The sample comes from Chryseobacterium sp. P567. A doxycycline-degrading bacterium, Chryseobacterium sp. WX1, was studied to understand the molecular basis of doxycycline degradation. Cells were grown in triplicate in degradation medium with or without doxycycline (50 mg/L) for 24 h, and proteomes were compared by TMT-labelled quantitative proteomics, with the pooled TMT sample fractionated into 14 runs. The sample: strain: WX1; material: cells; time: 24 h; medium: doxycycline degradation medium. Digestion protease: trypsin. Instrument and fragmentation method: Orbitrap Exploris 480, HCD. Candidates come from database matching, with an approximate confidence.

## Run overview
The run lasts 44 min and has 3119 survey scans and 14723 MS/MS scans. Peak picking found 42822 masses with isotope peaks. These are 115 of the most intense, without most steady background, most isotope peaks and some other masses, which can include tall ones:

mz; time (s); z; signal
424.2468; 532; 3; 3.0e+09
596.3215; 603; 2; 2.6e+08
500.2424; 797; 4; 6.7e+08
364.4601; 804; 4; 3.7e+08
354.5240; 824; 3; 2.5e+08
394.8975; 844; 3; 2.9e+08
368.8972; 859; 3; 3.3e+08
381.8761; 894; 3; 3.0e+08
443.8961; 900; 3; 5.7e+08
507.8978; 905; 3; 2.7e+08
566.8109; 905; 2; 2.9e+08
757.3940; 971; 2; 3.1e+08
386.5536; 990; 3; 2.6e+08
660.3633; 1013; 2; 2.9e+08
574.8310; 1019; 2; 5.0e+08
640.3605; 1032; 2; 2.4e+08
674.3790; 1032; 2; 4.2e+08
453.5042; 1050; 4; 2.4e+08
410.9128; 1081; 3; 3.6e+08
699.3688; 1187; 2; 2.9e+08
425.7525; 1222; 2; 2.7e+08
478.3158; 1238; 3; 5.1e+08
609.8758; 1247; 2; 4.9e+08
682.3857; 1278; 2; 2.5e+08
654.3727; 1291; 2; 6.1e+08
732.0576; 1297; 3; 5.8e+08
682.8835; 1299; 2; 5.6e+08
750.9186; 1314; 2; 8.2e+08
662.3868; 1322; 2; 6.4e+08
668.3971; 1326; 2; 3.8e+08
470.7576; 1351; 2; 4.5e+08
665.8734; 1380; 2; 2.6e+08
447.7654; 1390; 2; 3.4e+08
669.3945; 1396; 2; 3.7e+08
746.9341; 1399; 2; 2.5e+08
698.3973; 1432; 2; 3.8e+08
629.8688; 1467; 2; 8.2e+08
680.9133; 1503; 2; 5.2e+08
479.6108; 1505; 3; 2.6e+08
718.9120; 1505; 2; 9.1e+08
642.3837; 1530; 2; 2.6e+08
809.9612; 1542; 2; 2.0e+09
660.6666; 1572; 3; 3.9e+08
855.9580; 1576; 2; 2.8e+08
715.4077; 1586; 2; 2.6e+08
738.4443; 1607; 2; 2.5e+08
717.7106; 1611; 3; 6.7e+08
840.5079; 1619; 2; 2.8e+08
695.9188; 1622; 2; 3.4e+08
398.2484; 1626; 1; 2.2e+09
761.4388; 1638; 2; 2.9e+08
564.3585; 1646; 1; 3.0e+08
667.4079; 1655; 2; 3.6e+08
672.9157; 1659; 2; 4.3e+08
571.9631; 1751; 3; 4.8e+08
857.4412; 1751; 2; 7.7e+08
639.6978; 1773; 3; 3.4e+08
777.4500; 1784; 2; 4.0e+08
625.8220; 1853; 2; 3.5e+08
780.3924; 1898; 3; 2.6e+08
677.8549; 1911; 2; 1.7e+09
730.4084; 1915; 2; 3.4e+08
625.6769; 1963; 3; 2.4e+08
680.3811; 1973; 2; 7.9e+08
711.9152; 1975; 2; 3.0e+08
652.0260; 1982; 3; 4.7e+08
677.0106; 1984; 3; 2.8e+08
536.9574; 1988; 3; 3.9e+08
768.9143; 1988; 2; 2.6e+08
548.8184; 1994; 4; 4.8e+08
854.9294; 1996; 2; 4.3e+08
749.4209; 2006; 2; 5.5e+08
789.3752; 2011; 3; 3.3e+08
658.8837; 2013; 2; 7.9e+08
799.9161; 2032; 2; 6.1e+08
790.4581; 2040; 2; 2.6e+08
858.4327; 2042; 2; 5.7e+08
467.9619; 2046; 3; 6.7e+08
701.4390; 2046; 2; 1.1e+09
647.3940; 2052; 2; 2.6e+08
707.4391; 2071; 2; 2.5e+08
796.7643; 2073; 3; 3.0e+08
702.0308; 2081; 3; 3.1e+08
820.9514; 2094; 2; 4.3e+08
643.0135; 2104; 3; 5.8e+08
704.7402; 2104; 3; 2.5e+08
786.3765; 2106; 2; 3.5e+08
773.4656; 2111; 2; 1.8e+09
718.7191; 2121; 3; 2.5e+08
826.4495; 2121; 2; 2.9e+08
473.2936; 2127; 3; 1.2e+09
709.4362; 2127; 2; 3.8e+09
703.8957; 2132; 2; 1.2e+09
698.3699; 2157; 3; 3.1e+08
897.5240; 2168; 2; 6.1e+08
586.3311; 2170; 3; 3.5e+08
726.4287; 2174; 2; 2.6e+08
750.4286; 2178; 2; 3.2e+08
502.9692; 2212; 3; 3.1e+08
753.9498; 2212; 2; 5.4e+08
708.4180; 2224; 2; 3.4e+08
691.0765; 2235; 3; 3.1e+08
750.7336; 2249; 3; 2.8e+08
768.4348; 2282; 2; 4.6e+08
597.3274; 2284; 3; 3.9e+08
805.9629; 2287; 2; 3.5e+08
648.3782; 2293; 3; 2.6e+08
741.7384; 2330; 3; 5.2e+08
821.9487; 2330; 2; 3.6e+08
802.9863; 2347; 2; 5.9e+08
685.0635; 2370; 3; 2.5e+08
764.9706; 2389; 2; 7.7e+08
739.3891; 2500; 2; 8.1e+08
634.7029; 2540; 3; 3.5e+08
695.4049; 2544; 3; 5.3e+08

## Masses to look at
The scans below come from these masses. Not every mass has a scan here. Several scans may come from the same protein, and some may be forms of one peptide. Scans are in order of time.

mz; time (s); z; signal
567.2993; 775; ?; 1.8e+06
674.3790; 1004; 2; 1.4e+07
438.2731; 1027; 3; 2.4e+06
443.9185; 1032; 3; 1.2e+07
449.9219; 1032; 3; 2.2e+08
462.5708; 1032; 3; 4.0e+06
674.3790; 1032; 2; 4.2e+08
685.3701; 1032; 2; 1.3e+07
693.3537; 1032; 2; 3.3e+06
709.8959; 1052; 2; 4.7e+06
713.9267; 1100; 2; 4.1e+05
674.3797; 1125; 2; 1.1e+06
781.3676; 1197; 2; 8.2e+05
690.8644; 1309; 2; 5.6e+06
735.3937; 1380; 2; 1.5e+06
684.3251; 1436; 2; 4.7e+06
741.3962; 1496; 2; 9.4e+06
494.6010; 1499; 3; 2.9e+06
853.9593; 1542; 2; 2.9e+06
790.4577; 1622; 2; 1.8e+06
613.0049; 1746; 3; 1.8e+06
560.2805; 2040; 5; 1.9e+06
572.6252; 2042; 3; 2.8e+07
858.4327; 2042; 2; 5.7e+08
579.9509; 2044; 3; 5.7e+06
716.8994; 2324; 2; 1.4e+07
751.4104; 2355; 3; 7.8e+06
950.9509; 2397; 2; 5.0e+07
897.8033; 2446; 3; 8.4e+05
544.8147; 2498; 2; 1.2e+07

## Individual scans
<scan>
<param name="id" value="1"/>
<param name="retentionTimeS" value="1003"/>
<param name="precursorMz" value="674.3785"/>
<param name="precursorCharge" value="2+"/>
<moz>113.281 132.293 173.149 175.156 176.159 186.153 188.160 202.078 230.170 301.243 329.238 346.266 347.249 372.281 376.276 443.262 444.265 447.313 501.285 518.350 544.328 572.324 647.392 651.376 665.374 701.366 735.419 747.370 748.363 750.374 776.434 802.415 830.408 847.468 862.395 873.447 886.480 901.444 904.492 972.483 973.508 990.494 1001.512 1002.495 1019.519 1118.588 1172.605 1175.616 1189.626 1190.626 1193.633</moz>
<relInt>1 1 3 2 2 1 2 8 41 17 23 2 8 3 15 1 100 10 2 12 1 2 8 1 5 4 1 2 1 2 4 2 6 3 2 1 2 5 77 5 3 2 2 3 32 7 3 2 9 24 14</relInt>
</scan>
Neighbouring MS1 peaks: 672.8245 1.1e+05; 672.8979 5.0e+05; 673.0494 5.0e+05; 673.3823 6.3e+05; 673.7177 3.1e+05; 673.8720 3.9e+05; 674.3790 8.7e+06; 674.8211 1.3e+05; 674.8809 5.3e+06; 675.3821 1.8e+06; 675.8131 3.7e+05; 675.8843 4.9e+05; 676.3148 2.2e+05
Best hit: (+229.16)-VDGAEEAAK(+229.16)
P(correct): 99%
Also possible: -
Source protein: Elongation factor Ts (tsf, A0A411DHV7, Chryseobacterium indologenes)
Peak identities: 230.17 -> whole tag, 301.24 -> a1, 329.24 -> b1, 376.28 -> y1, 444.27 -> b2, 447.31 -> y2, 501.29 -> b3, 518.35 -> y3, 544.33 -> a4, 572.32 -> b4, 647.39 -> y4, 665.37 -> precursor-H2O++, 701.37 -> b5, 776.43 -> y5, 802.42 -> a6, 830.41 -> b6, 847.47 -> y6, 873.45 -> a7, 886.48 -> y7-H2O, 901.44 -> b7, 904.49 -> y7, 972.48 -> b8, 1001.51 -> y8-H2O, 1002.50 -> y8-NH3, 1019.52 -> y8

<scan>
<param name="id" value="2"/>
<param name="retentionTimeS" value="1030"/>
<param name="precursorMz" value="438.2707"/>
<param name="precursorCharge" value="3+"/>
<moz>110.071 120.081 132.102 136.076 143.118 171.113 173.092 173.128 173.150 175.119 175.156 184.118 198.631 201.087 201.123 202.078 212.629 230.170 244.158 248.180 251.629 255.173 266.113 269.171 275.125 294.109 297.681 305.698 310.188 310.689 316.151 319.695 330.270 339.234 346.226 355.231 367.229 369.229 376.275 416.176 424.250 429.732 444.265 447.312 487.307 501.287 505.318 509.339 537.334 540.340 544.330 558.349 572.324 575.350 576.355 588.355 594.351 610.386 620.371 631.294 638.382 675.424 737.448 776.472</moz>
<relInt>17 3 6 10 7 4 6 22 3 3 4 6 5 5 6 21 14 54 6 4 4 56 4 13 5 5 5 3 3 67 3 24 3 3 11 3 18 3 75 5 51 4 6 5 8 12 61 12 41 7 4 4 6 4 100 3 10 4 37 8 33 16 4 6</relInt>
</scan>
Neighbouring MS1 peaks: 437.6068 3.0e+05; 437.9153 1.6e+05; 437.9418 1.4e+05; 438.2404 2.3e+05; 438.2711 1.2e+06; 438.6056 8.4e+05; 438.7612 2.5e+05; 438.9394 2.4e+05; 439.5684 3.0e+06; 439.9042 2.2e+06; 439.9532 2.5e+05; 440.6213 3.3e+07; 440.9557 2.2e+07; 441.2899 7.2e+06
Best hit: (+229.16)-HGITVAEK(+229.16)
P(correct): 99%
Also possible: -
Source protein: Elongation factor Ts (tsf, A0A411DHV7, Chryseobacterium indologenes)
Peak identities: 110.07 -> Imm-H, 143.12 -> internal GI-CO, 171.11 -> internal GI, 173.09 -> internal AE-CO, 173.13 -> internal TV-CO, 184.12 -> b1++, 201.09 -> internal AE, 201.12 -> internal TV, 212.63 -> b2++, 230.17 -> whole tag, 244.16 -> y2-H2O++, 269.17 -> b3++, 310.69 -> b4-H2O++, 319.70 -> b4++, 339.23 -> a1, 367.23 -> b1, 369.23 -> b5++, 376.28 -> y1, 424.25 -> b2, 487.31 -> y2-H2O, 505.32 -> y2, 509.34 -> a3, 537.33 -> b3, 558.35 -> y3-H2O, 576.36 -> y3, 610.39 -> a4, 620.37 -> b4-H2O, 638.38 -> b4, 675.42 -> y4, 737.45 -> b5, 776.47 -> y5

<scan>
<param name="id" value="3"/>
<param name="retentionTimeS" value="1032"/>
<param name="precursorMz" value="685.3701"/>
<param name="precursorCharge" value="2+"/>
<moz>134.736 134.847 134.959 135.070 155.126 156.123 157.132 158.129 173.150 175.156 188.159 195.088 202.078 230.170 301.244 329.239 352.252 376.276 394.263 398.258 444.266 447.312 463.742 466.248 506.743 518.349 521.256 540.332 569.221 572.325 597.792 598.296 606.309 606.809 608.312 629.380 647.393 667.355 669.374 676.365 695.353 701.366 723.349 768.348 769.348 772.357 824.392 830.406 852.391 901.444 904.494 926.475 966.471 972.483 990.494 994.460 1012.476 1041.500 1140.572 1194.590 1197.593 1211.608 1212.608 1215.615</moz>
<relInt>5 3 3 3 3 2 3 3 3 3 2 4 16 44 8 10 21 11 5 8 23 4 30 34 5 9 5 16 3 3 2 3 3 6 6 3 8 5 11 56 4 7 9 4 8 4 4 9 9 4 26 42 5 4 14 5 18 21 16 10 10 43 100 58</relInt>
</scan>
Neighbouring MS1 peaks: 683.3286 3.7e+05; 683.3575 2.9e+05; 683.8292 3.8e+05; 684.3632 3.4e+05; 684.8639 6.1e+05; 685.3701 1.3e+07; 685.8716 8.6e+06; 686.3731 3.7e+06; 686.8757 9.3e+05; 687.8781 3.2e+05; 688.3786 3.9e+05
Compared with scan 1, the neutral mass is about 21.98 Da heavier. Shared peaks include scan 1's b1, b2, b4, b5, y1, y2 and y3. Shifted by that mass: that scan's b6 to 852.39, b8 to 994.46, y4 to 669.37, y7 to 926.48, y8 to 1041.50.
Best hit: (+229.16)-VDGAEEAAK(+229.16) with a sodium ion in place of a proton (+21.982 Da); the site is not settled
P(correct): 90%
Also possible: -
Source protein: Elongation factor Ts (tsf, A0A411DHV7, Chryseobacterium indologenes)
Peak identities: 230.17 -> whole tag, 301.24 -> a1, 329.24 -> b1, 376.28 -> y1, 444.27 -> b2, 447.31 -> y2, 463.74 -> y7++, 518.35 -> y3, 521.26 -> y8++, 572.33 -> b4, 669.37 -> y4, 676.37 -> precursor-H2O++, 701.37 -> b5, 824.39 -> a6, 852.39 -> b6, 926.48 -> y7, 966.47 -> a8, 994.46 -> b8, 1041.50 -> y8

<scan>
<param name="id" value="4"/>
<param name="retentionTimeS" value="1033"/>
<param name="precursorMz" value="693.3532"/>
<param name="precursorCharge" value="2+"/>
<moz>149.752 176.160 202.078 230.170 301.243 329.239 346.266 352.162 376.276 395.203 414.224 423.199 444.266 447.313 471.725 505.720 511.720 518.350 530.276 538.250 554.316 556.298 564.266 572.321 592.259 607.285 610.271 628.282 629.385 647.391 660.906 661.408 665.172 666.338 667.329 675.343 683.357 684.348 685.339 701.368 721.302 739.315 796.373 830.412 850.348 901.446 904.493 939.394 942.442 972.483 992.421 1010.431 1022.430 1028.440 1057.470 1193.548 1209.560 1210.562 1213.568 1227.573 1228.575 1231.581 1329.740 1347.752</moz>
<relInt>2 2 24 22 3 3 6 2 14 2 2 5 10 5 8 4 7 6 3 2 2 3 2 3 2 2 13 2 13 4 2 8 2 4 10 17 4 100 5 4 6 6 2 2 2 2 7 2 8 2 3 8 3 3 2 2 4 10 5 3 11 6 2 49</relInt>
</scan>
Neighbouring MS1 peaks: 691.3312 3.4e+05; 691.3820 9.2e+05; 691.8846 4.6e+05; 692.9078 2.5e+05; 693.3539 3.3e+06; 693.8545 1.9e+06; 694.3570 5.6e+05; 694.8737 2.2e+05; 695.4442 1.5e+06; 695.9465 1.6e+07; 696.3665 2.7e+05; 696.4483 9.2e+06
Against scan 1, the neutral mass is about 37.95 Da heavier. Shared peaks include scan 1's b1, b2, b4, y1, y2, y3 and y4. Moved by the same mass: scan 1's b5 to 739.32, b7 to 939.39, b8 to 1010.43, y7 to 942.44, y8 to 1057.47.
Best hit: (+229.16)-VDGAEEAAK(+229.16) plus a calcium ion in place of two protons (+37.947 Da), site not determined
P(correct): 90%
Also possible: -
Source protein: Elongation factor Ts (tsf, A0A411DHV7, Chryseobacterium indologenes)
Peak identities: 230.17 -> whole tag, 301.24 -> a1, 329.24 -> b1, 376.28 -> y1, 444.27 -> b2, 447.31 -> y2, 471.73 -> y7++, 518.35 -> y3, 554.32 -> b4-H2O, 572.32 -> b4, 629.39 -> y4-H2O, 647.39 -> y4, 684.35 -> precursor-H2O++, 721.30 -> b5-H2O, 739.32 -> b5, 796.37 -> y5-H2O, 850.35 -> b6-H2O, 939.39 -> b7, 942.44 -> y7, 992.42 -> b8-H2O, 1010.43 -> b8, 1057.47 -> y8

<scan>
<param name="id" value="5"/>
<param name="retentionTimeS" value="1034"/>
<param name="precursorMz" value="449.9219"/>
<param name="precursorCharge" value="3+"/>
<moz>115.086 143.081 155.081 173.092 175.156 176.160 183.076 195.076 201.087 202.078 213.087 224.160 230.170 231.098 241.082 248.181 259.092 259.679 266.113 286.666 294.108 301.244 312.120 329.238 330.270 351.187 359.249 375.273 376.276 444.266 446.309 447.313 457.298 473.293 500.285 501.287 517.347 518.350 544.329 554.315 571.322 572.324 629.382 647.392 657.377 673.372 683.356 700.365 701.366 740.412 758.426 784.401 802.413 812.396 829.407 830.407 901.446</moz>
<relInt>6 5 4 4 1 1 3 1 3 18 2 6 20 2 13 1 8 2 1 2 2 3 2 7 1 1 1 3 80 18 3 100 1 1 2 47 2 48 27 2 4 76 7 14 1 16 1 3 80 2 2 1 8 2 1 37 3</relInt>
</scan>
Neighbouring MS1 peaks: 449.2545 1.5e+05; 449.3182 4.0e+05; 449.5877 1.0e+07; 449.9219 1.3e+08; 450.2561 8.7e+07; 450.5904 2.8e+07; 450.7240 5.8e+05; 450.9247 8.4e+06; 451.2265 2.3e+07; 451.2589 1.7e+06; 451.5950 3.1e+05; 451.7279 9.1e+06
Same neutral mass as scan 1, at another charge. Recurring here: scan 1's b4, b5, b6, b7, y1, y2, y3 and y4.
Best hit: (+229.16)-VDGAEEAAK(+229.16)
P(correct): 99%
Also possible: -
Source protein: Elongation factor Ts (tsf, A0A411DHV7, Chryseobacterium indologenes)
Peak identities: 115.09 -> internal AA-CO, 143.08 -> internal AA, 173.09 -> internal AE-CO, 183.08 -> internal AE-H2O, 201.09 -> internal AE, 224.16 -> y2++, 230.17 -> whole tag, 231.10 -> internal EE-CO, 241.08 -> internal EE-H2O, 259.09 -> internal EE, 259.68 -> y3++, 301.24 -> a1, 329.24 -> b1, 359.25 -> y1-NH3, 376.28 -> y1, 444.27 -> b2, 447.31 -> y2, 473.29 -> a3, 501.29 -> b3, 518.35 -> y3, 544.33 -> a4, 554.32 -> b4-H2O, 572.32 -> b4, 629.38 -> y4-H2O, 647.39 -> y4, 673.37 -> a5, 683.36 -> b5-H2O, 701.37 -> b5, 758.43 -> y5-H2O, 802.41 -> a6, 812.40 -> b6-H2O, 830.41 -> b6, 901.45 -> b7

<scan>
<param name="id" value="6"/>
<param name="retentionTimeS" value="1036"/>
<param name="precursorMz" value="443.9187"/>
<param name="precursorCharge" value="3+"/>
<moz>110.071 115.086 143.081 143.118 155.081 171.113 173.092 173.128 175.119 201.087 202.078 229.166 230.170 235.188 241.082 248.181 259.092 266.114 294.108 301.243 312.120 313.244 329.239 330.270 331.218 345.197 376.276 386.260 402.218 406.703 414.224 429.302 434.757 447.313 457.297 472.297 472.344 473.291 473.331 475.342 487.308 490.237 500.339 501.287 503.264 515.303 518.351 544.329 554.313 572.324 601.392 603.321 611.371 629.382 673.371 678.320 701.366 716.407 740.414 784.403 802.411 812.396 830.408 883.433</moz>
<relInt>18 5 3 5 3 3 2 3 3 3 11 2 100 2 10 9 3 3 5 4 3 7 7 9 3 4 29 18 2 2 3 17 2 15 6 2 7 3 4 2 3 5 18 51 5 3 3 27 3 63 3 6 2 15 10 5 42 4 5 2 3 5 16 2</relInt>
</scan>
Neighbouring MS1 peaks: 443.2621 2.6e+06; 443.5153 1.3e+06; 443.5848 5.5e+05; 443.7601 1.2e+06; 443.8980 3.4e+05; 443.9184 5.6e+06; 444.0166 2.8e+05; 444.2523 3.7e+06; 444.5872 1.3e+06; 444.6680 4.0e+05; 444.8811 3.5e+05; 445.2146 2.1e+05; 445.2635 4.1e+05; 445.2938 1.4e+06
Against scan 1, this peptide measures about 18.01 Da lighter. The peaks in common include scan 1's b1, b3, b4, b5, y1, y2 and y3. Shifted by that mass: that scan's b6 to 812.40, b7 to 883.43, y4 to 629.38.
Best hit: (+229.16)-VDGAEE(-18.01)AAK(+229.16)
P(correct): 85%
Also possible: another sequence or form (confidence 15%)
Source protein: Elongation factor Ts (tsf, A0A411DHV7, Chryseobacterium indologenes)
Peak identities: 230.17 -> whole tag, 294.11 -> internal AEE(-18.01)-H2O, 301.24 -> a1, 312.12 -> internal AEE(-18.01), 329.24 -> b1, 376.28 -> y1, 429.30 -> y2-H2O, 447.31 -> y2, 473.29 -> a3, 500.34 -> y3-H2O, 501.29 -> b3, 518.35 -> y3, 544.33 -> a4, 554.31 -> b4-H2O, 572.32 -> b4, 611.37 -> y4-H2O, 629.38 -> y4, 673.37 -> a5, 701.37 -> b5, 740.41 -> y5-H2O, 784.40 -> a6, 812.40 -> b6, 883.43 -> b7

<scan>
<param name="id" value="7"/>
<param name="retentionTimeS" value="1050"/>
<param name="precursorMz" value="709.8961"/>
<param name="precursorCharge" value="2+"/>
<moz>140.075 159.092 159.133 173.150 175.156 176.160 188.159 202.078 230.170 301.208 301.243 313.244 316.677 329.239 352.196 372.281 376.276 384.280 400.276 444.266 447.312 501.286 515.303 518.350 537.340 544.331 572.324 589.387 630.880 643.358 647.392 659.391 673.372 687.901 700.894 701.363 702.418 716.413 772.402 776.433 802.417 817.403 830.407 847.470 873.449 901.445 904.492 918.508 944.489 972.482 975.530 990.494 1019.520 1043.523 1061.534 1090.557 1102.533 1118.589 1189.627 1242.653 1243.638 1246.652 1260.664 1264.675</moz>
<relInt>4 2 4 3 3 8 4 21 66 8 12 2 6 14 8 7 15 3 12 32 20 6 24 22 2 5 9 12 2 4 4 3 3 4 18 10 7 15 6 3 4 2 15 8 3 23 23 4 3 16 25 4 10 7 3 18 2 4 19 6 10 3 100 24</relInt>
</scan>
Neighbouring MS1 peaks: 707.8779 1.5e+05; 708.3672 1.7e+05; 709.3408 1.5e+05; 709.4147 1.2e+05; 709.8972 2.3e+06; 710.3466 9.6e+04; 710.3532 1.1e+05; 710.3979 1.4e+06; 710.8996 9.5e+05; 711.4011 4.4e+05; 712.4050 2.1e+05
Compared with scan 5, this peptide measures about 71.03 Da heavier. Recurring here: scan 5's b1, b2, b3, b4, b5, b6 and b7. Shifted by that mass: scan 5's y1 to 447.31 (y2 here), y2 to 518.35 (y3 here), y3 to 589.39 (y4 here).
Best hit: (+229.16)-VDGAEEAAK(+229.16)A
P(correct): 99%
Also possible: -
Source protein: Elongation factor Ts (tsf, A0A411DHV7, Chryseobacterium indologenes)
Peak identities: 230.17 -> whole tag, 301.24 -> a1, 329.24 -> b1, 444.27 -> b2, 447.31 -> y2, 501.29 -> b3, 518.35 -> y3, 544.33 -> a4, 572.32 -> b4, 589.39 -> y4, 673.37 -> a5, 700.89 -> precursor-H2O++, 701.36 -> b5, 802.42 -> a6, 830.41 -> b6, 847.47 -> y6, 873.45 -> a7, 901.45 -> b7, 918.51 -> y7, 944.49 -> a8, 972.48 -> b8, 975.53 -> y8, 1090.56 -> y9

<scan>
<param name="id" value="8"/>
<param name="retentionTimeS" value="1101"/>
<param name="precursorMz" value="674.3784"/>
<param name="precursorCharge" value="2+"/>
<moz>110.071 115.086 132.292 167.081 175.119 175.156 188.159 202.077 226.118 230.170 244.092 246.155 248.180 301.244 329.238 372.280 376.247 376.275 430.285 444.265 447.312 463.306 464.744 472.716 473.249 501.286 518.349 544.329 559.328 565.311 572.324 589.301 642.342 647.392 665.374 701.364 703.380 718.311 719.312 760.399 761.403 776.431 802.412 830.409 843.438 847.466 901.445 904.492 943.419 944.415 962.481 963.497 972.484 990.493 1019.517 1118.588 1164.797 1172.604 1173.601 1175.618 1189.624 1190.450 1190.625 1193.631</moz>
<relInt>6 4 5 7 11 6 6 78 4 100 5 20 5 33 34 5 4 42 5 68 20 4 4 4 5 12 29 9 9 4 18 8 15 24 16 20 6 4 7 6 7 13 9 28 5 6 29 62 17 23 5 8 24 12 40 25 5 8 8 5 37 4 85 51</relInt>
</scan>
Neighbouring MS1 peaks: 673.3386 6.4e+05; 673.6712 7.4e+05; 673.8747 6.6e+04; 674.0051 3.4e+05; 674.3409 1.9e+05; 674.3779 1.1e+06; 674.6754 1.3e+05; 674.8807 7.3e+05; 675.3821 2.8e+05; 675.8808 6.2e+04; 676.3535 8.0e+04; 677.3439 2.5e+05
The same precursor as scan 1, but 2 min later. Shared peaks include that scan's y1, y2, y3, y4, y5, y6, y7 and y8.
Best hit: (+229.16)-VDGAEEAAK(+229.16)
P(correct): 99%
Also possible: -
Source protein: Elongation factor Ts (tsf, A0A411DHV7, Chryseobacterium indologenes)
Peak identities: 230.17 -> whole tag, 244.09 -> internal DGA, 301.24 -> a1, 329.24 -> b1, 376.28 -> y1, 430.29 -> y2-NH3, 444.27 -> b2, 447.31 -> y2, 501.29 -> b3, 518.35 -> y3, 544.33 -> a4, 572.32 -> b4, 647.39 -> y4, 665.37 -> precursor-H2O++, 701.36 -> b5, 776.43 -> y5, 802.41 -> a6, 830.41 -> b6, 847.47 -> y6, 901.45 -> b7, 904.49 -> y7, 972.48 -> b8, 1019.52 -> y8

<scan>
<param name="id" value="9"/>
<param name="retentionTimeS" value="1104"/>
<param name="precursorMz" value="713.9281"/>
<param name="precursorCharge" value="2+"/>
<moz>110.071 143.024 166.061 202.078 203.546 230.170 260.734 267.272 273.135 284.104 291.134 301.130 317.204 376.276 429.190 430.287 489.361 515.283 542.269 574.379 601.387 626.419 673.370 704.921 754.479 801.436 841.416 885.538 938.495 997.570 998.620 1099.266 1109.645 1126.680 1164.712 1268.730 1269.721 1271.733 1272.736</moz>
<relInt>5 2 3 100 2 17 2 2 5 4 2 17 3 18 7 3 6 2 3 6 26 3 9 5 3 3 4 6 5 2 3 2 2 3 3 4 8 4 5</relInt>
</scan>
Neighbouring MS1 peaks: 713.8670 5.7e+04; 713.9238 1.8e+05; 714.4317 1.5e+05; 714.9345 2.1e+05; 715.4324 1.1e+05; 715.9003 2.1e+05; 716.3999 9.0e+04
Best hit: (+229.16)-SLQDQHLK(+229.16)
P(correct): 90%
Also possible: -
Source protein: HAD family hydrolase (EU348_13235, A0A411DP57, Chryseobacterium indologenes)
Peak identities: 110.07 -> Imm-H, 230.17 -> whole tag, 317.20 -> b1, 376.28 -> y1, 430.29 -> b2, 489.36 -> y2, 626.42 -> y3, 673.37 -> b4, 704.92 -> precursor-H2O++, 754.48 -> y4, 801.44 -> b5, 938.50 -> b6, 997.57 -> y6

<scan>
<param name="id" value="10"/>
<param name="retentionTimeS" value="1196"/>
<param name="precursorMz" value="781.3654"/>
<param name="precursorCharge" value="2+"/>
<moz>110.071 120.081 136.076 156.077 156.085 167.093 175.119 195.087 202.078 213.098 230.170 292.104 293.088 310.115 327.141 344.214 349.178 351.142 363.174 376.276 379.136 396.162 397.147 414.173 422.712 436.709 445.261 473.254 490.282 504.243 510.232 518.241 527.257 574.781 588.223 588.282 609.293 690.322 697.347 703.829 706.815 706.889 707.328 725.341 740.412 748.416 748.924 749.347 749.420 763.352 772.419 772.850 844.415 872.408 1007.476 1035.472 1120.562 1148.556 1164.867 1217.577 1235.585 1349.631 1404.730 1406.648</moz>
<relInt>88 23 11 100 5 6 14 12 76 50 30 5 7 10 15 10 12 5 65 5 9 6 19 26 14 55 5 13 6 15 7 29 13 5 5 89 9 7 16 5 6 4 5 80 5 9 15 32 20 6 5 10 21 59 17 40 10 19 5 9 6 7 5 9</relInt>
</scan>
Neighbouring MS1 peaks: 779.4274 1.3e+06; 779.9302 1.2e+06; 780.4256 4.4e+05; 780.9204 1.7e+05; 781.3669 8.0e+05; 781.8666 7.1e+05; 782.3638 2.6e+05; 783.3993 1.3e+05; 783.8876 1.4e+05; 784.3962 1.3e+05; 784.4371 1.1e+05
Best hit: (+229.16)-NEDHFYLSNGH
P(correct): 99%
Also possible: -
Source protein: Transketolase (AOB46_15700, A0A0N0IV37, Chryseobacterium indologenes)
Peak identities: 110.07 -> Imm-H, 120.08 -> Imm-F, 136.08 -> Imm-Y, 156.08 -> y1, 195.09 -> y2-H2O, 213.10 -> y2, 230.17 -> whole tag, 310.12 -> y3-NH3, 327.14 -> y3, 344.21 -> b1, 396.16 -> y4-H2O, 397.15 -> y4-NH3, 414.17 -> y4, 436.71 -> b5++, 445.26 -> a2, 473.25 -> b2, 510.23 -> y5-NH3, 518.24 -> b6++, 527.26 -> y5, 574.78 -> b7++, 588.28 -> b3, 609.29 -> b8-H2O++, 690.32 -> y6, 697.35 -> a4, 703.83 -> b10++, 707.33 -> b4-H2O, 725.34 -> b4, 772.85 -> precursor-NH3++, 844.42 -> a5, 872.41 -> b5, 1007.48 -> a6, 1035.47 -> b6, 1120.56 -> a7, 1148.56 -> b7, 1217.58 -> b8-H2O, 1235.59 -> b8, 1349.63 -> b9, 1406.65 -> b10

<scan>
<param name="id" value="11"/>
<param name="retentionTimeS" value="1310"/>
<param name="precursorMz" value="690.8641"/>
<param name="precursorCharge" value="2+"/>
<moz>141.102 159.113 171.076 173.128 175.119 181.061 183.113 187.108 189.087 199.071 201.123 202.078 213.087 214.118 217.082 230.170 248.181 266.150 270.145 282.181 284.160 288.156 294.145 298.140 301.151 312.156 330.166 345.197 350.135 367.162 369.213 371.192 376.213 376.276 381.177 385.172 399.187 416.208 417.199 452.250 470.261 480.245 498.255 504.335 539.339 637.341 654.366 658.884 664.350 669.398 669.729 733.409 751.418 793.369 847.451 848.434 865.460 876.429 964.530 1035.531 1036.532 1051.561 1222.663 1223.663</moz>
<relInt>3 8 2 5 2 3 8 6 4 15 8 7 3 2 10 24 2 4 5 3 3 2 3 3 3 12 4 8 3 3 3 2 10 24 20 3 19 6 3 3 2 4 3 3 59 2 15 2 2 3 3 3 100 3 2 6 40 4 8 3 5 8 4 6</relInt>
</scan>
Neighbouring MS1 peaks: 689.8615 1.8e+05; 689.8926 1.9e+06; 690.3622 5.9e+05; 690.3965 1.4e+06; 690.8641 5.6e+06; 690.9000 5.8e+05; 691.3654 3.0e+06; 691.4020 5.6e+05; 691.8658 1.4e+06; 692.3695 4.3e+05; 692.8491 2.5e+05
Best hit: ESLSVNPDYK(+229.16)
P(correct): 99%
Also possible: -
Source protein: Biopolymer transporter ExbD (EG352_12700, A0A1Z3W579, Chryseobacterium indologenes)
Peak identities: 159.11 -> internal SV-CO, 173.13 -> internal SL-CO, 183.11 -> internal SL-H2O, 187.11 -> internal SV, 189.09 -> a2, 199.07 -> b2-H2O, 201.12 -> internal SL, 213.09 -> internal PD, 214.12 -> internal VN, 217.08 -> b2, 230.17 -> whole tag, 270.15 -> internal SLS-H2O, 288.16 -> internal SLS, 301.15 -> internal SVN, 312.16 -> b3-H2O, 330.17 -> b3, 376.28 -> y1, 399.19 -> b4-H2O, 417.20 -> b4, 498.26 -> b5-H2O, 539.34 -> y2, 637.34 -> y3-NH3, 654.37 -> y3, 733.41 -> y4-H2O, 751.42 -> y4, 847.45 -> y5-H2O, 848.43 -> y5-NH3, 865.46 -> y5, 964.53 -> y6, 1051.56 -> y7

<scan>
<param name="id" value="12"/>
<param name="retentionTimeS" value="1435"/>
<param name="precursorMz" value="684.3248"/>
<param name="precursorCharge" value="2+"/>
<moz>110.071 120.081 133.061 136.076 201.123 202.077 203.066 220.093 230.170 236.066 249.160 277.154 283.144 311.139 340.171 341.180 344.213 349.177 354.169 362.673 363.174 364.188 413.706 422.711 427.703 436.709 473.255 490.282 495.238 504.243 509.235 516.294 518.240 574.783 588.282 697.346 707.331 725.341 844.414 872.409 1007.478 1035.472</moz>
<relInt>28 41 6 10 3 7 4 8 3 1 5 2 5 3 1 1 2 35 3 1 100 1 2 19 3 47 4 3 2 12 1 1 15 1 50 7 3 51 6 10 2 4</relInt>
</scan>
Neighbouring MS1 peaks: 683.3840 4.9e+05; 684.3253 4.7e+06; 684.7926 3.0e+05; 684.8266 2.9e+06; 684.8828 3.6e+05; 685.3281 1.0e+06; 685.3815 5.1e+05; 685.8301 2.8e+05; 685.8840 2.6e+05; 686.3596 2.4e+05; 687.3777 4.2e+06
Compared with scan 10, this peptide measures about 194.08 Da lighter. The peaks in common include that scan's b2, b3, b4, b5, b5++, b6, b6++ and b7++. Shifted by that mass: that scan's y3 to 133.06 (y1 here), y4 to 220.09 (y2 here).
Best hit: (+229.16)-NEDHFYLSN
P(correct): 99%
Also possible: -
Source protein: Transketolase (AOB46_15700, A0A0N0IV37, Chryseobacterium indologenes)
Peak identities: 110.07 -> Imm-H, 120.08 -> Imm-F, 133.06 -> y1, 136.08 -> Imm-Y, 201.12 -> internal LS, 203.07 -> y2-NH3, 220.09 -> y2, 230.17 -> whole tag, 249.16 -> internal YL-CO, 277.15 -> internal YL, 283.14 -> internal FY-CO, 311.14 -> internal FY, 344.21 -> b1, 354.17 -> b4-H2O++, 363.17 -> b4++, 364.19 -> internal YLS, 427.70 -> b5-H2O++, 436.71 -> b5++, 473.26 -> b2, 509.24 -> b6-H2O++, 518.24 -> b6++, 574.78 -> b7++, 588.28 -> b3, 697.35 -> a4, 707.33 -> b4-H2O, 725.34 -> b4, 844.41 -> a5, 872.41 -> b5, 1007.48 -> a6, 1035.47 -> b6

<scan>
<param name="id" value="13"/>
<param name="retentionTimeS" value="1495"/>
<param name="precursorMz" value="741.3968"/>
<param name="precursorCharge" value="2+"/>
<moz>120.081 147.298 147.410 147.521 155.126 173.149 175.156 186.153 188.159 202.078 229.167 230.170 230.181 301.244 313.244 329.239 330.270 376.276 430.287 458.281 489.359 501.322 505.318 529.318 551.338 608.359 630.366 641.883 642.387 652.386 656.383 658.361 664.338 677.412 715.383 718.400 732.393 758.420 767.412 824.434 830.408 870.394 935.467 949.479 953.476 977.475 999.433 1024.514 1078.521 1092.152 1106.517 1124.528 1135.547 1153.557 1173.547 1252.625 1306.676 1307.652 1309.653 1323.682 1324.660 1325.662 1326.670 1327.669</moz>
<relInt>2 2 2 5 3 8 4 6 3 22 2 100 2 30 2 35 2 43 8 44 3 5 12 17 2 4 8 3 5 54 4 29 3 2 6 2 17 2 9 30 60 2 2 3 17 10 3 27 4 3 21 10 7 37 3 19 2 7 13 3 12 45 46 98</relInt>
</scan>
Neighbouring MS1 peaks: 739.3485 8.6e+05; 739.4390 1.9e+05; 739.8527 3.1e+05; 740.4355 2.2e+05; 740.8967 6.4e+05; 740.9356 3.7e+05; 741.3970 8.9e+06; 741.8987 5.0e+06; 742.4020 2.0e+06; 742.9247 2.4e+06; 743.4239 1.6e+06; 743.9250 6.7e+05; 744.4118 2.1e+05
Best hit: (+229.16)-VEAEGDFEK(+229.16)
P(correct): 99%
Also possible: -
Source protein: Elongation factor Ts (tsf, A0A411DHV7, Chryseobacterium indologenes)
Peak identities: 120.08 -> Imm-F, 230.17 -> whole tag, 301.24 -> a1, 329.24 -> b1, 376.28 -> y1, 430.29 -> a2, 458.28 -> b2, 501.32 -> a3, 505.32 -> y2, 529.32 -> b3, 630.37 -> a4, 652.39 -> y3, 658.36 -> b4, 715.38 -> b5, 732.39 -> precursor-H2O++, 767.41 -> y4, 824.43 -> y5, 830.41 -> b6, 935.47 -> y6-H2O, 949.48 -> a7, 953.48 -> y6, 977.48 -> b7, 1024.51 -> y7, 1078.52 -> a8, 1106.52 -> b8, 1135.55 -> y8-H2O, 1153.56 -> y8

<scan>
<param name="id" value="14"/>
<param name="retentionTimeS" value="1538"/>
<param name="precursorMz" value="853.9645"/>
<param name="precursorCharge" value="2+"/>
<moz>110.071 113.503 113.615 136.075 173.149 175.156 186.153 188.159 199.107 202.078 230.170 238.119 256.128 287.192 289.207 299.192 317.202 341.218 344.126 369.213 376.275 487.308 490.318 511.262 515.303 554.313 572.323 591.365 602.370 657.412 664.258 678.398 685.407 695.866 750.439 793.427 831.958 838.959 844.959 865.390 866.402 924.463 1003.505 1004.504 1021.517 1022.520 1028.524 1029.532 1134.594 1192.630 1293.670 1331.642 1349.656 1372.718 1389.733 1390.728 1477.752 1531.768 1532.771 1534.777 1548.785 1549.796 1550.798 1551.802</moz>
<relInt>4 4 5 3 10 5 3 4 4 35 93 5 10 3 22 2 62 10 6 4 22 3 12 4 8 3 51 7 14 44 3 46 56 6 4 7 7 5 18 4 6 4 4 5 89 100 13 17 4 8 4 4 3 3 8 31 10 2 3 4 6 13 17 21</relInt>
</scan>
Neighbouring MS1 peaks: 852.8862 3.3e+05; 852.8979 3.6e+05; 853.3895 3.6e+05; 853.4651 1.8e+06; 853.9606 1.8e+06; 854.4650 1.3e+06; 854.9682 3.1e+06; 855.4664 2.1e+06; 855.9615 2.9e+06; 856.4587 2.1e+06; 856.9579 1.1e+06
Best hit: (+229.16)-SPTGIPMDSTNK(+229.16) at M+1
P(correct): 99%
Also possible: -
Source protein: Biopolymer transporter ExbD (EG352_12700, A0A1Z3W579, Chryseobacterium indologenes)
Peak identities: 199.11 -> internal PT, 230.17 -> whole tag, 238.12 -> internal PTG-H2O, 256.13 -> internal PTG, 289.21 -> a1, 317.20 -> b1, 344.13 -> internal PMD, 369.21 -> internal PTGI, 376.28 -> y1, 487.31 -> a3, 490.32 -> y2, 511.26 -> y7++, 515.30 -> b3, 554.31 -> b4-H2O, 572.32 -> b4, 591.37 -> y3, 657.41 -> a5, 678.40 -> y4, 685.41 -> b5, 793.43 -> y5, 924.46 -> y6, 1003.51 -> y7-H2O, 1004.50 -> y7-H2O iso1, 1021.52 -> y7, 1022.52 -> y7 iso1, 1028.52 -> b8, 1029.53 -> b8 iso1, 1134.59 -> y8, 1389.73 -> y11, 1390.73 -> y11 iso1

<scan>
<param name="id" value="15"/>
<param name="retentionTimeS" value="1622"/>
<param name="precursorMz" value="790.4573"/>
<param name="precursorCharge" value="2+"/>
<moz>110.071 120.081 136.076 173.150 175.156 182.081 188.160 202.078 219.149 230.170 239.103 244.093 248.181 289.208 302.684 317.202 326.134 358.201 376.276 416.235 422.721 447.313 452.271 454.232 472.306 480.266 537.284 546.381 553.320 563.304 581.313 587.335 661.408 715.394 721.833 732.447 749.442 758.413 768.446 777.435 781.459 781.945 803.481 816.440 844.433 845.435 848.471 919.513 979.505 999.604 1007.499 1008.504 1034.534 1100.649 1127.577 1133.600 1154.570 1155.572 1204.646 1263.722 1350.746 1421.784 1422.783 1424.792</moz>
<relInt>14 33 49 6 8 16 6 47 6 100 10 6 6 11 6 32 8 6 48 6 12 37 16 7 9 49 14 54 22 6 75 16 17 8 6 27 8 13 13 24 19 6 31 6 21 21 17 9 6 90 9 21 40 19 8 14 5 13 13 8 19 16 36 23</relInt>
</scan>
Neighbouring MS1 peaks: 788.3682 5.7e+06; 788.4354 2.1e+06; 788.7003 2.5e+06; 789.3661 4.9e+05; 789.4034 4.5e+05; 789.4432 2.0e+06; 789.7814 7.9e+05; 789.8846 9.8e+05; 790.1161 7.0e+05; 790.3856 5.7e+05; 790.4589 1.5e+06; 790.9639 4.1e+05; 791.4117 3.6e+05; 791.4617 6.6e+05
Best hit: (+229.16)-SYTPVAADVAK(+229.16)
P(correct): 99%
Also possible: -
Source protein: Elongation factor Ts (tsf, A0A411DHV7, Chryseobacterium indologenes)
Peak identities: 136.08 -> Imm-Y, 230.17 -> whole tag, 289.21 -> a1, 317.20 -> b1, 376.28 -> y1, 447.31 -> y2, 452.27 -> a2, 454.23 -> internal PVAAD, 480.27 -> b2, 546.38 -> y3, 553.32 -> a3, 563.30 -> b3-H2O, 581.31 -> b3, 661.41 -> y4, 732.45 -> y5, 749.44 -> a5, 777.44 -> b5, 781.46 -> precursor-H2O++, 781.95 -> precursor-NH3++, 803.48 -> y6, 848.47 -> b6, 919.51 -> b7, 999.60 -> y8, 1034.53 -> b8, 1100.65 -> y9, 1133.60 -> b9, 1204.65 -> b10, 1263.72 -> y10

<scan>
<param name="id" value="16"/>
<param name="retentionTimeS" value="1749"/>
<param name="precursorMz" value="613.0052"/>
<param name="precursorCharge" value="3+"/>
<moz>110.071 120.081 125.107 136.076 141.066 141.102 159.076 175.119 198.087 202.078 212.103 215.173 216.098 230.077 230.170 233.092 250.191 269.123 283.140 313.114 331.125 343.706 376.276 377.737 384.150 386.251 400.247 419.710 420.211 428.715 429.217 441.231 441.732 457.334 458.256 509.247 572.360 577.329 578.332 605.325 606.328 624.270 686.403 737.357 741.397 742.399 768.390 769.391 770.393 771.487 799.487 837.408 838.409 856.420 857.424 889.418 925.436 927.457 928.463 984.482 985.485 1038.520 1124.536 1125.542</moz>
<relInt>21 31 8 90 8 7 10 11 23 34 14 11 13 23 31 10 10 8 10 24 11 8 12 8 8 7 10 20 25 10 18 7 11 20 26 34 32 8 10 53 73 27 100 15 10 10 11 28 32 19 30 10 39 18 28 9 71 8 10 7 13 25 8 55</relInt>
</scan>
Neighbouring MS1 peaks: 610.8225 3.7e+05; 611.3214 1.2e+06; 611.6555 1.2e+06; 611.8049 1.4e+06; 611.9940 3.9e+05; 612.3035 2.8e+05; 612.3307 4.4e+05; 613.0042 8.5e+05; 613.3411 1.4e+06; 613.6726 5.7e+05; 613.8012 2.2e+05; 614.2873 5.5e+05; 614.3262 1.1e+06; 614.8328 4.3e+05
Best hit: K(+229.16)VDNIISTIDYNGR
P(correct): 99%
Also possible: -
Source protein: Transketolase (AOB46_15700, A0A0N0IV37, Chryseobacterium indologenes)
Peak identities: 136.08 -> Imm-Y, 175.12 -> y1, 230.17 -> whole tag, 343.71 -> b4++, 400.25 -> b5++, 419.71 -> y7++, 457.33 -> b2, 509.25 -> y4, 572.36 -> b3, 624.27 -> y5, 686.40 -> b4, 737.36 -> y6, 771.49 -> a5, 799.49 -> b5, 838.41 -> y7, 925.44 -> y8, 1038.52 -> y9

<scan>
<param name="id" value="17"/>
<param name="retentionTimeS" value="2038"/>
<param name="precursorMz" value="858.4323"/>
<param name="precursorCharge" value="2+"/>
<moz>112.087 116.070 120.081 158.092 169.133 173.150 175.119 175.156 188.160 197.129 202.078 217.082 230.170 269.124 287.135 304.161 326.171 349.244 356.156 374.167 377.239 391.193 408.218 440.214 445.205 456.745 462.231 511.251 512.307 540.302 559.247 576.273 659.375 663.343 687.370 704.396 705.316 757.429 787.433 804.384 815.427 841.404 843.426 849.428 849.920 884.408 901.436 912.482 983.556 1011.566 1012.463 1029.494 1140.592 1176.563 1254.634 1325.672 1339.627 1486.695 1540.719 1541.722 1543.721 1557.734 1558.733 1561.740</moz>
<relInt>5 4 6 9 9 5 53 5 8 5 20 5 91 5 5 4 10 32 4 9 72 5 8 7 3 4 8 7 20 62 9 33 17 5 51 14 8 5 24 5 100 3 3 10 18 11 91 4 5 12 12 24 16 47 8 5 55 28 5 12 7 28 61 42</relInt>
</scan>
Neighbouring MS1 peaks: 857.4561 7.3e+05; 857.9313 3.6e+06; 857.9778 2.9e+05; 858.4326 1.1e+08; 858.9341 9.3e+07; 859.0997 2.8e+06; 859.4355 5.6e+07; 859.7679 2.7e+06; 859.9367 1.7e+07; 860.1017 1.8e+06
Best hit: (+229.16)-FYFQPVENASER
P(correct): 99%
Also possible: -
Source protein: Biopolymer transporter ExbD (EG352_12700, A0A1Z3W579, Chryseobacterium indologenes)
Peak identities: 112.09 -> Imm-R-NH3, 120.08 -> Imm-F, 158.09 -> y1-NH3, 169.13 -> internal PV-CO, 175.12 -> y1, 197.13 -> internal PV, 217.08 -> internal SE, 230.17 -> whole tag, 287.14 -> y2-NH3, 304.16 -> y2, 326.17 -> internal PVE, 349.24 -> a1, 374.17 -> y3-NH3, 377.24 -> b1, 391.19 -> y3, 440.21 -> internal PVEN, 445.21 -> y4-NH3, 462.23 -> y4, 511.25 -> internal PVENA, 512.31 -> a2, 540.30 -> b2, 559.25 -> y5-NH3, 576.27 -> y5, 659.38 -> a3, 687.37 -> b3, 705.32 -> y6, 787.43 -> a4, 804.38 -> y7, 815.43 -> b4, 849.43 -> precursor-H2O++, 849.92 -> precursor-NH3++, 884.41 -> y8-NH3, 901.44 -> y8, 912.48 -> b5, 1012.46 -> y9-NH3, 1029.49 -> y9, 1140.59 -> b7, 1176.56 -> y10, 1254.63 -> b8, 1325.67 -> b9, 1339.63 -> y11

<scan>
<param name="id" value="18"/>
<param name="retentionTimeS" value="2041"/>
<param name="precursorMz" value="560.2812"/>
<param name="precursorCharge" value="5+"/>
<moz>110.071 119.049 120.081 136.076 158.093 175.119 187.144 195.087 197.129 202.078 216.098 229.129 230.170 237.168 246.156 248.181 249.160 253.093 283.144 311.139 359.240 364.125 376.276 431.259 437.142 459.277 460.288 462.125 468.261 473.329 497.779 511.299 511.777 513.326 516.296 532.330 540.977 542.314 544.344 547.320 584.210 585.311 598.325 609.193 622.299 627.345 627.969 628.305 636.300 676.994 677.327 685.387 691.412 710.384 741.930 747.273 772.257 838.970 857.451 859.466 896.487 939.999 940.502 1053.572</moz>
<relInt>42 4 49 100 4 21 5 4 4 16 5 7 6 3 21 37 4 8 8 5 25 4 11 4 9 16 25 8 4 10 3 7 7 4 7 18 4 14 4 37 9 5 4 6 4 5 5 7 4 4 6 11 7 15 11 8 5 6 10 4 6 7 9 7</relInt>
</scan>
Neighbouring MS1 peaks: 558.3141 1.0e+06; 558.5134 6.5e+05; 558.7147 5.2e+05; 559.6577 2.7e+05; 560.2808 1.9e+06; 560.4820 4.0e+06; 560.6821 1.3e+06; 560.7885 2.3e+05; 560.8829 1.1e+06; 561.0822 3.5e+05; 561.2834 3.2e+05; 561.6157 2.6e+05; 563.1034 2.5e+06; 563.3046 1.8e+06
Best hit: (+229.16)-NEDHFYLSN(+0.98)GHISPVFYSTLAR
P(correct): 60%
Also possible: (+229.16)-N(+0.98)EDHFYLSNGHISPVFYSTLAR (confidence 30%); another sequence or form (confidence 10%)
Source protein: Transketolase (AOB46_15700, A0A0N0IV37, Chryseobacterium indologenes)
Peak identities under the best match: 110.07 -> Imm-H, 120.08 -> Imm-F, 136.08 -> Imm-Y, 158.09 -> y1-NH3, 175.12 -> y1, 195.09 -> internal GH, 197.13 -> internal PV, 229.13 -> y2-NH3, 230.17 -> whole tag, 246.16 -> y2, 253.09 -> internal DH, 283.14 -> internal FY-CO, 311.14 -> internal FY, 359.24 -> y3, 460.29 -> y4, 547.32 -> y5, 627.35 -> y11++, 710.38 -> y6, 857.45 -> y7, 1053.57 -> y9

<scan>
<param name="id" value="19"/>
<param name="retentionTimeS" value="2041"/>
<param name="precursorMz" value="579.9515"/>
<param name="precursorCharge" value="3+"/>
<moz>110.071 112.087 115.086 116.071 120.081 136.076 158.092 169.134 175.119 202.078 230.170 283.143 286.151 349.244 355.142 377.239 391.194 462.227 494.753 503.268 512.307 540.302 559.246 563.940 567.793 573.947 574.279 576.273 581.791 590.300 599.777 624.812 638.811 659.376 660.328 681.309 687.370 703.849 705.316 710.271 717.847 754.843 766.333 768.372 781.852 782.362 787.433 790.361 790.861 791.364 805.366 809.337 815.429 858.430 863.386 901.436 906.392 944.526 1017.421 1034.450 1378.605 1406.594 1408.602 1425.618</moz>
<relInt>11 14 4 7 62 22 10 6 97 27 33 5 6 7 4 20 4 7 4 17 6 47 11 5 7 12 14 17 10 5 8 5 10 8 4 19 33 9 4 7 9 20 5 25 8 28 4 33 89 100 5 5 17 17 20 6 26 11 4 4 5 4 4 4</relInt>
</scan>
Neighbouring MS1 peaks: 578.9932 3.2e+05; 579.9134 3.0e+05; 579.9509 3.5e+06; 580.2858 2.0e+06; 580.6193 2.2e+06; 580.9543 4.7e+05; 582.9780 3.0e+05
Compared with scan 17, this peptide measures about 21.98 Da heavier. The peaks in common include that scan's b1, b2, b3, b4, y1, y3, y4 and y5.
Best hit: (+229.16)-FYFQPVENASER, carrying a sodium ion in place of a proton (+21.982 Da) at an undetermined site
P(correct): 90%
Also possible: -
Source protein: Biopolymer transporter ExbD (EG352_12700, A0A1Z3W579, Chryseobacterium indologenes)
Peak identities: 112.09 -> Imm-R-NH3, 120.08 -> Imm-F, 136.08 -> Imm-Y, 158.09 -> y1-NH3, 175.12 -> y1, 230.17 -> whole tag, 286.15 -> y2-H2O, 349.24 -> a1, 377.24 -> b1, 391.19 -> y3, 462.23 -> y4, 512.31 -> a2, 540.30 -> b2, 559.25 -> y5-NH3, 573.95 -> precursor-H2O+++, 574.28 -> precursor-NH3+++, 576.27 -> y5, 599.78 -> y10++, 659.38 -> a3, 681.31 -> y11++, 687.37 -> b3, 710.27 -> y6-NH3, 787.43 -> a4, 809.34 -> y7-NH3, 815.43 -> b4, 906.39 -> y8-NH3, 1034.45 -> y9-NH3

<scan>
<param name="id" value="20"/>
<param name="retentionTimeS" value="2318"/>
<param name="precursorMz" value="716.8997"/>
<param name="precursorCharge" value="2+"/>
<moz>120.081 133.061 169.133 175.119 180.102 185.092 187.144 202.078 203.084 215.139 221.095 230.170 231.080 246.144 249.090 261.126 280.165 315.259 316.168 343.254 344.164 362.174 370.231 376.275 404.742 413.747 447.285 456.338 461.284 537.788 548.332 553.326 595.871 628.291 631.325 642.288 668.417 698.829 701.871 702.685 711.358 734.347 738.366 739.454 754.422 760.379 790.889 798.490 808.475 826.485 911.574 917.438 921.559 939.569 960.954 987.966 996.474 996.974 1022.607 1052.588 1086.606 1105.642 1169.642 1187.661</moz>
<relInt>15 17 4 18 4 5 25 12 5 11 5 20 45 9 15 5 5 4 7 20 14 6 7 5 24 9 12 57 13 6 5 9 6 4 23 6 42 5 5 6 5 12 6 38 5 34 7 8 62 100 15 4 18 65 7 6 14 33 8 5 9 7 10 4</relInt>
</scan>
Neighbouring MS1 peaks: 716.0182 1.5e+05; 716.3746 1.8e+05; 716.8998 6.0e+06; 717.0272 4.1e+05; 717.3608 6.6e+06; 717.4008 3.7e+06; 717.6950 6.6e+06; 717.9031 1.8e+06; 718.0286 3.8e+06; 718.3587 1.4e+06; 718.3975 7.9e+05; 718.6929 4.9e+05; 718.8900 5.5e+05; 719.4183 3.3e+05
Best hit: (+229.16)-LLPDASLM(+15.99)TIN
P(correct): 99%
Also possible: -
Source protein: Biopolymer transporter ExbD (EG352_12700, A0A1Z3W579, Chryseobacterium indologenes)
Peak identities: 133.06 -> y1, 187.14 -> internal TI-CO, 215.14 -> internal TI, 221.10 -> internal M(+15.99)T-CO, 230.17 -> whole tag, 231.08 -> internal M(+15.99)T-H2O, 246.14 -> y2, 249.09 -> internal M(+15.99)T, 261.13 -> internal LM(+15.99), 315.26 -> a1, 343.25 -> b1, 344.16 -> internal LM(+15.99)T-H2O, 362.17 -> internal LM(+15.99)T, 456.34 -> b2, 668.42 -> b4, 739.45 -> b5, 798.49 -> a6, 808.48 -> b6-H2O, 826.49 -> b6, 911.57 -> a7, 921.56 -> b7-H2O, 939.57 -> b7, 1022.61 -> b8-CH4SO, 1086.61 -> b8, 1169.64 -> b9-H2O, 1187.66 -> b9

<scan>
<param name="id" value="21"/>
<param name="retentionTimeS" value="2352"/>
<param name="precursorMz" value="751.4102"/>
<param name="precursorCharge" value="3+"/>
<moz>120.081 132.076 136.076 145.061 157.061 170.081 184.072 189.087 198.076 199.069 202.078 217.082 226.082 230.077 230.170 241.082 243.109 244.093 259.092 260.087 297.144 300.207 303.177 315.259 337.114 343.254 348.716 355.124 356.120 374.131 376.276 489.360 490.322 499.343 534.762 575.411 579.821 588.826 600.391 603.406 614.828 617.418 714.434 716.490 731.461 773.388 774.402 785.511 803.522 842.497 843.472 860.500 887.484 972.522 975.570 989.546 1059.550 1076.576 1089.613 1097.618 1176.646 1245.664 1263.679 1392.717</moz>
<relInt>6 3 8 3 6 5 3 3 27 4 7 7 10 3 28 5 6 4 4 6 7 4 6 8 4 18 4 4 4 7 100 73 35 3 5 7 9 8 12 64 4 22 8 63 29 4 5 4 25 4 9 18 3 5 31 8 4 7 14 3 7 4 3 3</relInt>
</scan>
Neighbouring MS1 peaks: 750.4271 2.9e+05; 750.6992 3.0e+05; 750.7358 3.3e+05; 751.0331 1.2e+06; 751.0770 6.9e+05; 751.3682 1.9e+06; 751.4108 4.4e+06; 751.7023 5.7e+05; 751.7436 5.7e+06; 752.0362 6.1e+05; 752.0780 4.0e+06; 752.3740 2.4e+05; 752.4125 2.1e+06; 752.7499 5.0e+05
Best hit: (+229.16)-IFILSGDNSSEENQLK(+229.16)
P(correct): 99%
Also possible: -
Source protein: HAD family hydrolase (EU348_13235, A0A411DP57, Chryseobacterium indologenes)
Peak identities: 120.08 -> Imm-F, 145.06 -> internal SG, 189.09 -> internal SE-CO, 199.07 -> internal SE-H2O, 217.08 -> internal SE, 226.08 -> internal EN-H2O, 230.08 -> internal DN, 230.17 -> whole tag, 241.08 -> internal EE-H2O, 243.11 -> internal NQ, 244.09 -> internal EN, 259.09 -> internal EE, 260.09 -> internal SGD, 315.26 -> a1, 343.25 -> b1, 374.13 -> internal SGDN, 376.28 -> y1, 489.36 -> y2, 490.32 -> b2, 575.41 -> a3, 600.39 -> y3-NH3, 603.41 -> b3, 617.42 -> y3, 714.43 -> y4-NH3, 716.49 -> b4, 731.46 -> y4, 785.51 -> b5-H2O, 803.52 -> b5, 842.50 -> y5-H2O, 843.47 -> y5-NH3, 860.50 -> y5, 972.52 -> y6-NH3, 975.57 -> b7, 989.55 -> y6, 1059.55 -> y7-NH3, 1076.58 -> y7, 1089.61 -> b8, 1176.65 -> b9, 1245.66 -> b10-H2O, 1263.68 -> b10, 1392.72 -> b11

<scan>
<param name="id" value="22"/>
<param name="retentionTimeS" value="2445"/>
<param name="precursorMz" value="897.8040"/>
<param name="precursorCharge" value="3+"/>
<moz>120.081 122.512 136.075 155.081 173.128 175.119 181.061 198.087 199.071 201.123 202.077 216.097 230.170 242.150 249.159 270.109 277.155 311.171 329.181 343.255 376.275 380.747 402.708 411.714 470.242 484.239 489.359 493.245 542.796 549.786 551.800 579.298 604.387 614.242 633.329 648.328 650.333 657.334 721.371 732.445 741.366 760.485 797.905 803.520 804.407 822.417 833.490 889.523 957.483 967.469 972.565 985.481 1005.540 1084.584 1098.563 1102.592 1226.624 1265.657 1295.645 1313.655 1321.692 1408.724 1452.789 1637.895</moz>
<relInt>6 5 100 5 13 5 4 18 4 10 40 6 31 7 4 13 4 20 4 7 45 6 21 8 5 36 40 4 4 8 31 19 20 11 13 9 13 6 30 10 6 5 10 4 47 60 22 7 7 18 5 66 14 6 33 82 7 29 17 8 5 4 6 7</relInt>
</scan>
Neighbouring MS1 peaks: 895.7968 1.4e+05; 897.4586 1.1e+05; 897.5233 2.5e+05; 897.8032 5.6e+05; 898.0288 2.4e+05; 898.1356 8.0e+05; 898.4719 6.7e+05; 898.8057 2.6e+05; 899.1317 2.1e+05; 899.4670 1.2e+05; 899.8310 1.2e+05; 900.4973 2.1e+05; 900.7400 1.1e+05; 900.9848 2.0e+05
Best hit: (+229.16)-YADAATYLQSIYPGDTQDIK(+229.16)
P(correct): 99%
Also possible: -
Source protein: Tetratricopeptide repeat protein (EU348_20575, A0A411DSV3, Chryseobacterium indologenes)
Peak identities: 136.08 -> Imm-Y, 155.08 -> internal PG, 173.13 -> internal SI-CO, 198.09 -> internal QS-H2O, 201.12 -> internal SI, 216.10 -> internal QS, 230.17 -> whole tag, 242.15 -> internal LQ, 249.16 -> internal YL-CO, 270.11 -> internal PGD, 277.16 -> internal YL, 311.17 -> internal LQS-H2O, 329.18 -> internal LQS, 376.28 -> y1, 489.36 -> y2, 542.80 -> y8-H2O++, 551.80 -> y8++, 579.30 -> b3, 604.39 -> y3, 614.24 -> internal PGDTQD, 633.33 -> y9++, 650.33 -> b4, 721.37 -> b5, 732.45 -> y4, 804.41 -> b6-H2O, 822.42 -> b6, 833.49 -> y5, 957.48 -> a7, 967.47 -> b7-H2O, 985.48 -> b7, 1005.54 -> y7, 1084.58 -> y8-H2O, 1098.56 -> b8, 1102.59 -> y8, 1226.62 -> b9, 1265.66 -> y9, 1295.65 -> b10-H2O, 1313.66 -> b10, 1408.72 -> b11-H2O

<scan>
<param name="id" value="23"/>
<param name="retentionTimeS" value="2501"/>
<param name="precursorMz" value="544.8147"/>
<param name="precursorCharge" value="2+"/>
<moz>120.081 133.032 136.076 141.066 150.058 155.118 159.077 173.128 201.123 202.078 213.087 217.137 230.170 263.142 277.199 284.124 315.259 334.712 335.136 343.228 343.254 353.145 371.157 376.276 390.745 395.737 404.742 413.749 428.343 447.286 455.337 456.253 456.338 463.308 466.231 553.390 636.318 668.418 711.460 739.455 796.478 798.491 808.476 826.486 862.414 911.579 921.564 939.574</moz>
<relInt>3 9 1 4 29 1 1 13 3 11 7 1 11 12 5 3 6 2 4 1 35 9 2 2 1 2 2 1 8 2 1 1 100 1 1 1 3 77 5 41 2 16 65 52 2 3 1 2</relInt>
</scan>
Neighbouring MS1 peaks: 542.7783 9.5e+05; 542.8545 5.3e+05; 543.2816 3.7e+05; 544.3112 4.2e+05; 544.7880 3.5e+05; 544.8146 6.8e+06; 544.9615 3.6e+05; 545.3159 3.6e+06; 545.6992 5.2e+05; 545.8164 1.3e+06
Against scan 20, this peptide measures about 344.17 Da lighter. Shared peaks include that scan's b1, b2, b4, b5, b6 and b7.
Best hit: (+229.16)-LLPDASLM
P(correct): 99%
Also possible: -
Source protein: Biopolymer transporter ExbD (EG352_12700, A0A1Z3W579, Chryseobacterium indologenes)
Peak identities: 141.07 -> internal AS-H2O, 150.06 -> y1, 159.08 -> internal AS, 173.13 -> internal SL-CO, 201.12 -> internal SL, 213.09 -> internal PD, 230.17 -> whole tag, 263.14 -> y2, 284.12 -> internal PDA, 315.26 -> a1, 343.25 -> b1, 371.16 -> internal PDAS, 428.34 -> a2, 456.34 -> b2, 553.39 -> b3, 668.42 -> b4, 711.46 -> a5, 739.46 -> b5, 798.49 -> a6, 808.48 -> b6-H2O, 826.49 -> b6, 911.58 -> a7, 921.56 -> b7-H2O, 939.57 -> b7

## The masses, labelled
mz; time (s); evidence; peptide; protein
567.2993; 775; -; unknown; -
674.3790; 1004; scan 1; (+229.16)-VDGAEEAAK(+229.16); tsf
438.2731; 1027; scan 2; (+229.16)-HGITVAEK(+229.16); tsf
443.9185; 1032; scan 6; (+229.16)-VDGAEE(-18.01)AAK(+229.16); tsf
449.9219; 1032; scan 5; (+229.16)-VDGAEEAAK(+229.16); tsf
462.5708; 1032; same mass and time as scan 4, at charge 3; (+229.16)-VDGAEEAAK(+229.16) with a calcium ion in place of two protons (+37.947 Da); the site is not settled; tsf
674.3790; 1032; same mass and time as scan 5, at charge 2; (+229.16)-VDGAEEAAK(+229.16); tsf
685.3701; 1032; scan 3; (+229.16)-VDGAEEAAK(+229.16) + a sodium ion in place of a proton (+21.982 Da) (site open); tsf
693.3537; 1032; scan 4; (+229.16)-VDGAEEAAK(+229.16) with a calcium ion in place of two protons (+37.947 Da) (unlocalised); tsf
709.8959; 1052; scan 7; (+229.16)-VDGAEEAAK(+229.16)A; tsf
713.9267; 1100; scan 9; (+229.16)-SLQDQHLK(+229.16); HAD family hydrolase (A0A411DP57)
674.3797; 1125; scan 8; (+229.16)-VDGAEEAAK(+229.16); tsf
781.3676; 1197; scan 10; (+229.16)-NEDHFYLSNGH; Transketolase (A0A0N0IV37)
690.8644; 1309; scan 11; ESLSVNPDYK(+229.16); Biopolymer transporter ExbD (A0A1Z3W579)
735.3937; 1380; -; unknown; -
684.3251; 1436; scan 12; (+229.16)-NEDHFYLSN; Transketolase (A0A0N0IV37)
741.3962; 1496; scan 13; (+229.16)-VEAEGDFEK(+229.16); tsf
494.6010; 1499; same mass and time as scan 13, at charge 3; (+229.16)-VEAEGDFEK(+229.16); tsf
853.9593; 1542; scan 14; (+229.16)-SPTGIPMDSTNK(+229.16) at M+1; Biopolymer transporter ExbD (A0A1Z3W579)
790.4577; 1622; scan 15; (+229.16)-SYTPVAADVAK(+229.16); tsf
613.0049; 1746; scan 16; K(+229.16)VDNIISTIDYNGR; Transketolase (A0A0N0IV37)
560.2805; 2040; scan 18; (+229.16)-NEDHFYLSN(+0.98)GHISPVFYSTLAR (uncertain); Transketolase (A0A0N0IV37)
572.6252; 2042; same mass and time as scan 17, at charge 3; (+229.16)-FYFQPVENASER; Biopolymer transporter ExbD (A0A1Z3W579)
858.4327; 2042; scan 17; (+229.16)-FYFQPVENASER; Biopolymer transporter ExbD (A0A1Z3W579)
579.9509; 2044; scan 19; (+229.16)-FYFQPVENASER with a sodium ion in place of a proton (+21.982 Da); the site is not settled; Biopolymer transporter ExbD (A0A1Z3W579)
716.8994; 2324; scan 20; (+229.16)-LLPDASLM(+15.99)TIN; Biopolymer transporter ExbD (A0A1Z3W579)
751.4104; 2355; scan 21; (+229.16)-IFILSGDNSSEENQLK(+229.16); HAD family hydrolase (A0A411DP57)
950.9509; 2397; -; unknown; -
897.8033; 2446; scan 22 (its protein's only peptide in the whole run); (+229.16)-YADAATYLQSIYPGDTQDIK(+229.16); Tetratricopeptide repeat protein (A0A411DSV3) (rests on one peptide)
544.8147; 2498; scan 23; (+229.16)-LLPDASLM; Biopolymer transporter ExbD (A0A1Z3W579)

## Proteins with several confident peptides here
- Scans 1, 2, 3, 4, 5, 6, 7, 8, 13 and 15: 5 peptides of Elongation factor Ts (tsf, A0A411DHV7, Chryseobacterium indologenes). These scans cover residues 2-12, 29-37, 118-125 and 170-179 of its 274 residues.
- Scans 9 and 21: 2 peptides of HAD family hydrolase (EU348_13235, A0A411DP57, Chryseobacterium indologenes). These scans cover residues 627-642 and 666-673 of its 792 residues.
- Scans 10, 12, 16 and 18: 4 peptides of Transketolase (AOB46_15700, A0A0N0IV37, Chryseobacterium indologenes). These scans cover residues 61-82 and 169-182 of its 283 residues.
- Scans 11, 14, 17, 19, 20 and 23: 5 peptides of Biopolymer transporter ExbD (EG352_12700, A0A1Z3W579, Chryseobacterium indologenes). These scans cover residues 53-63, 70-81, 133-144 and 152-161 of its 202 residues.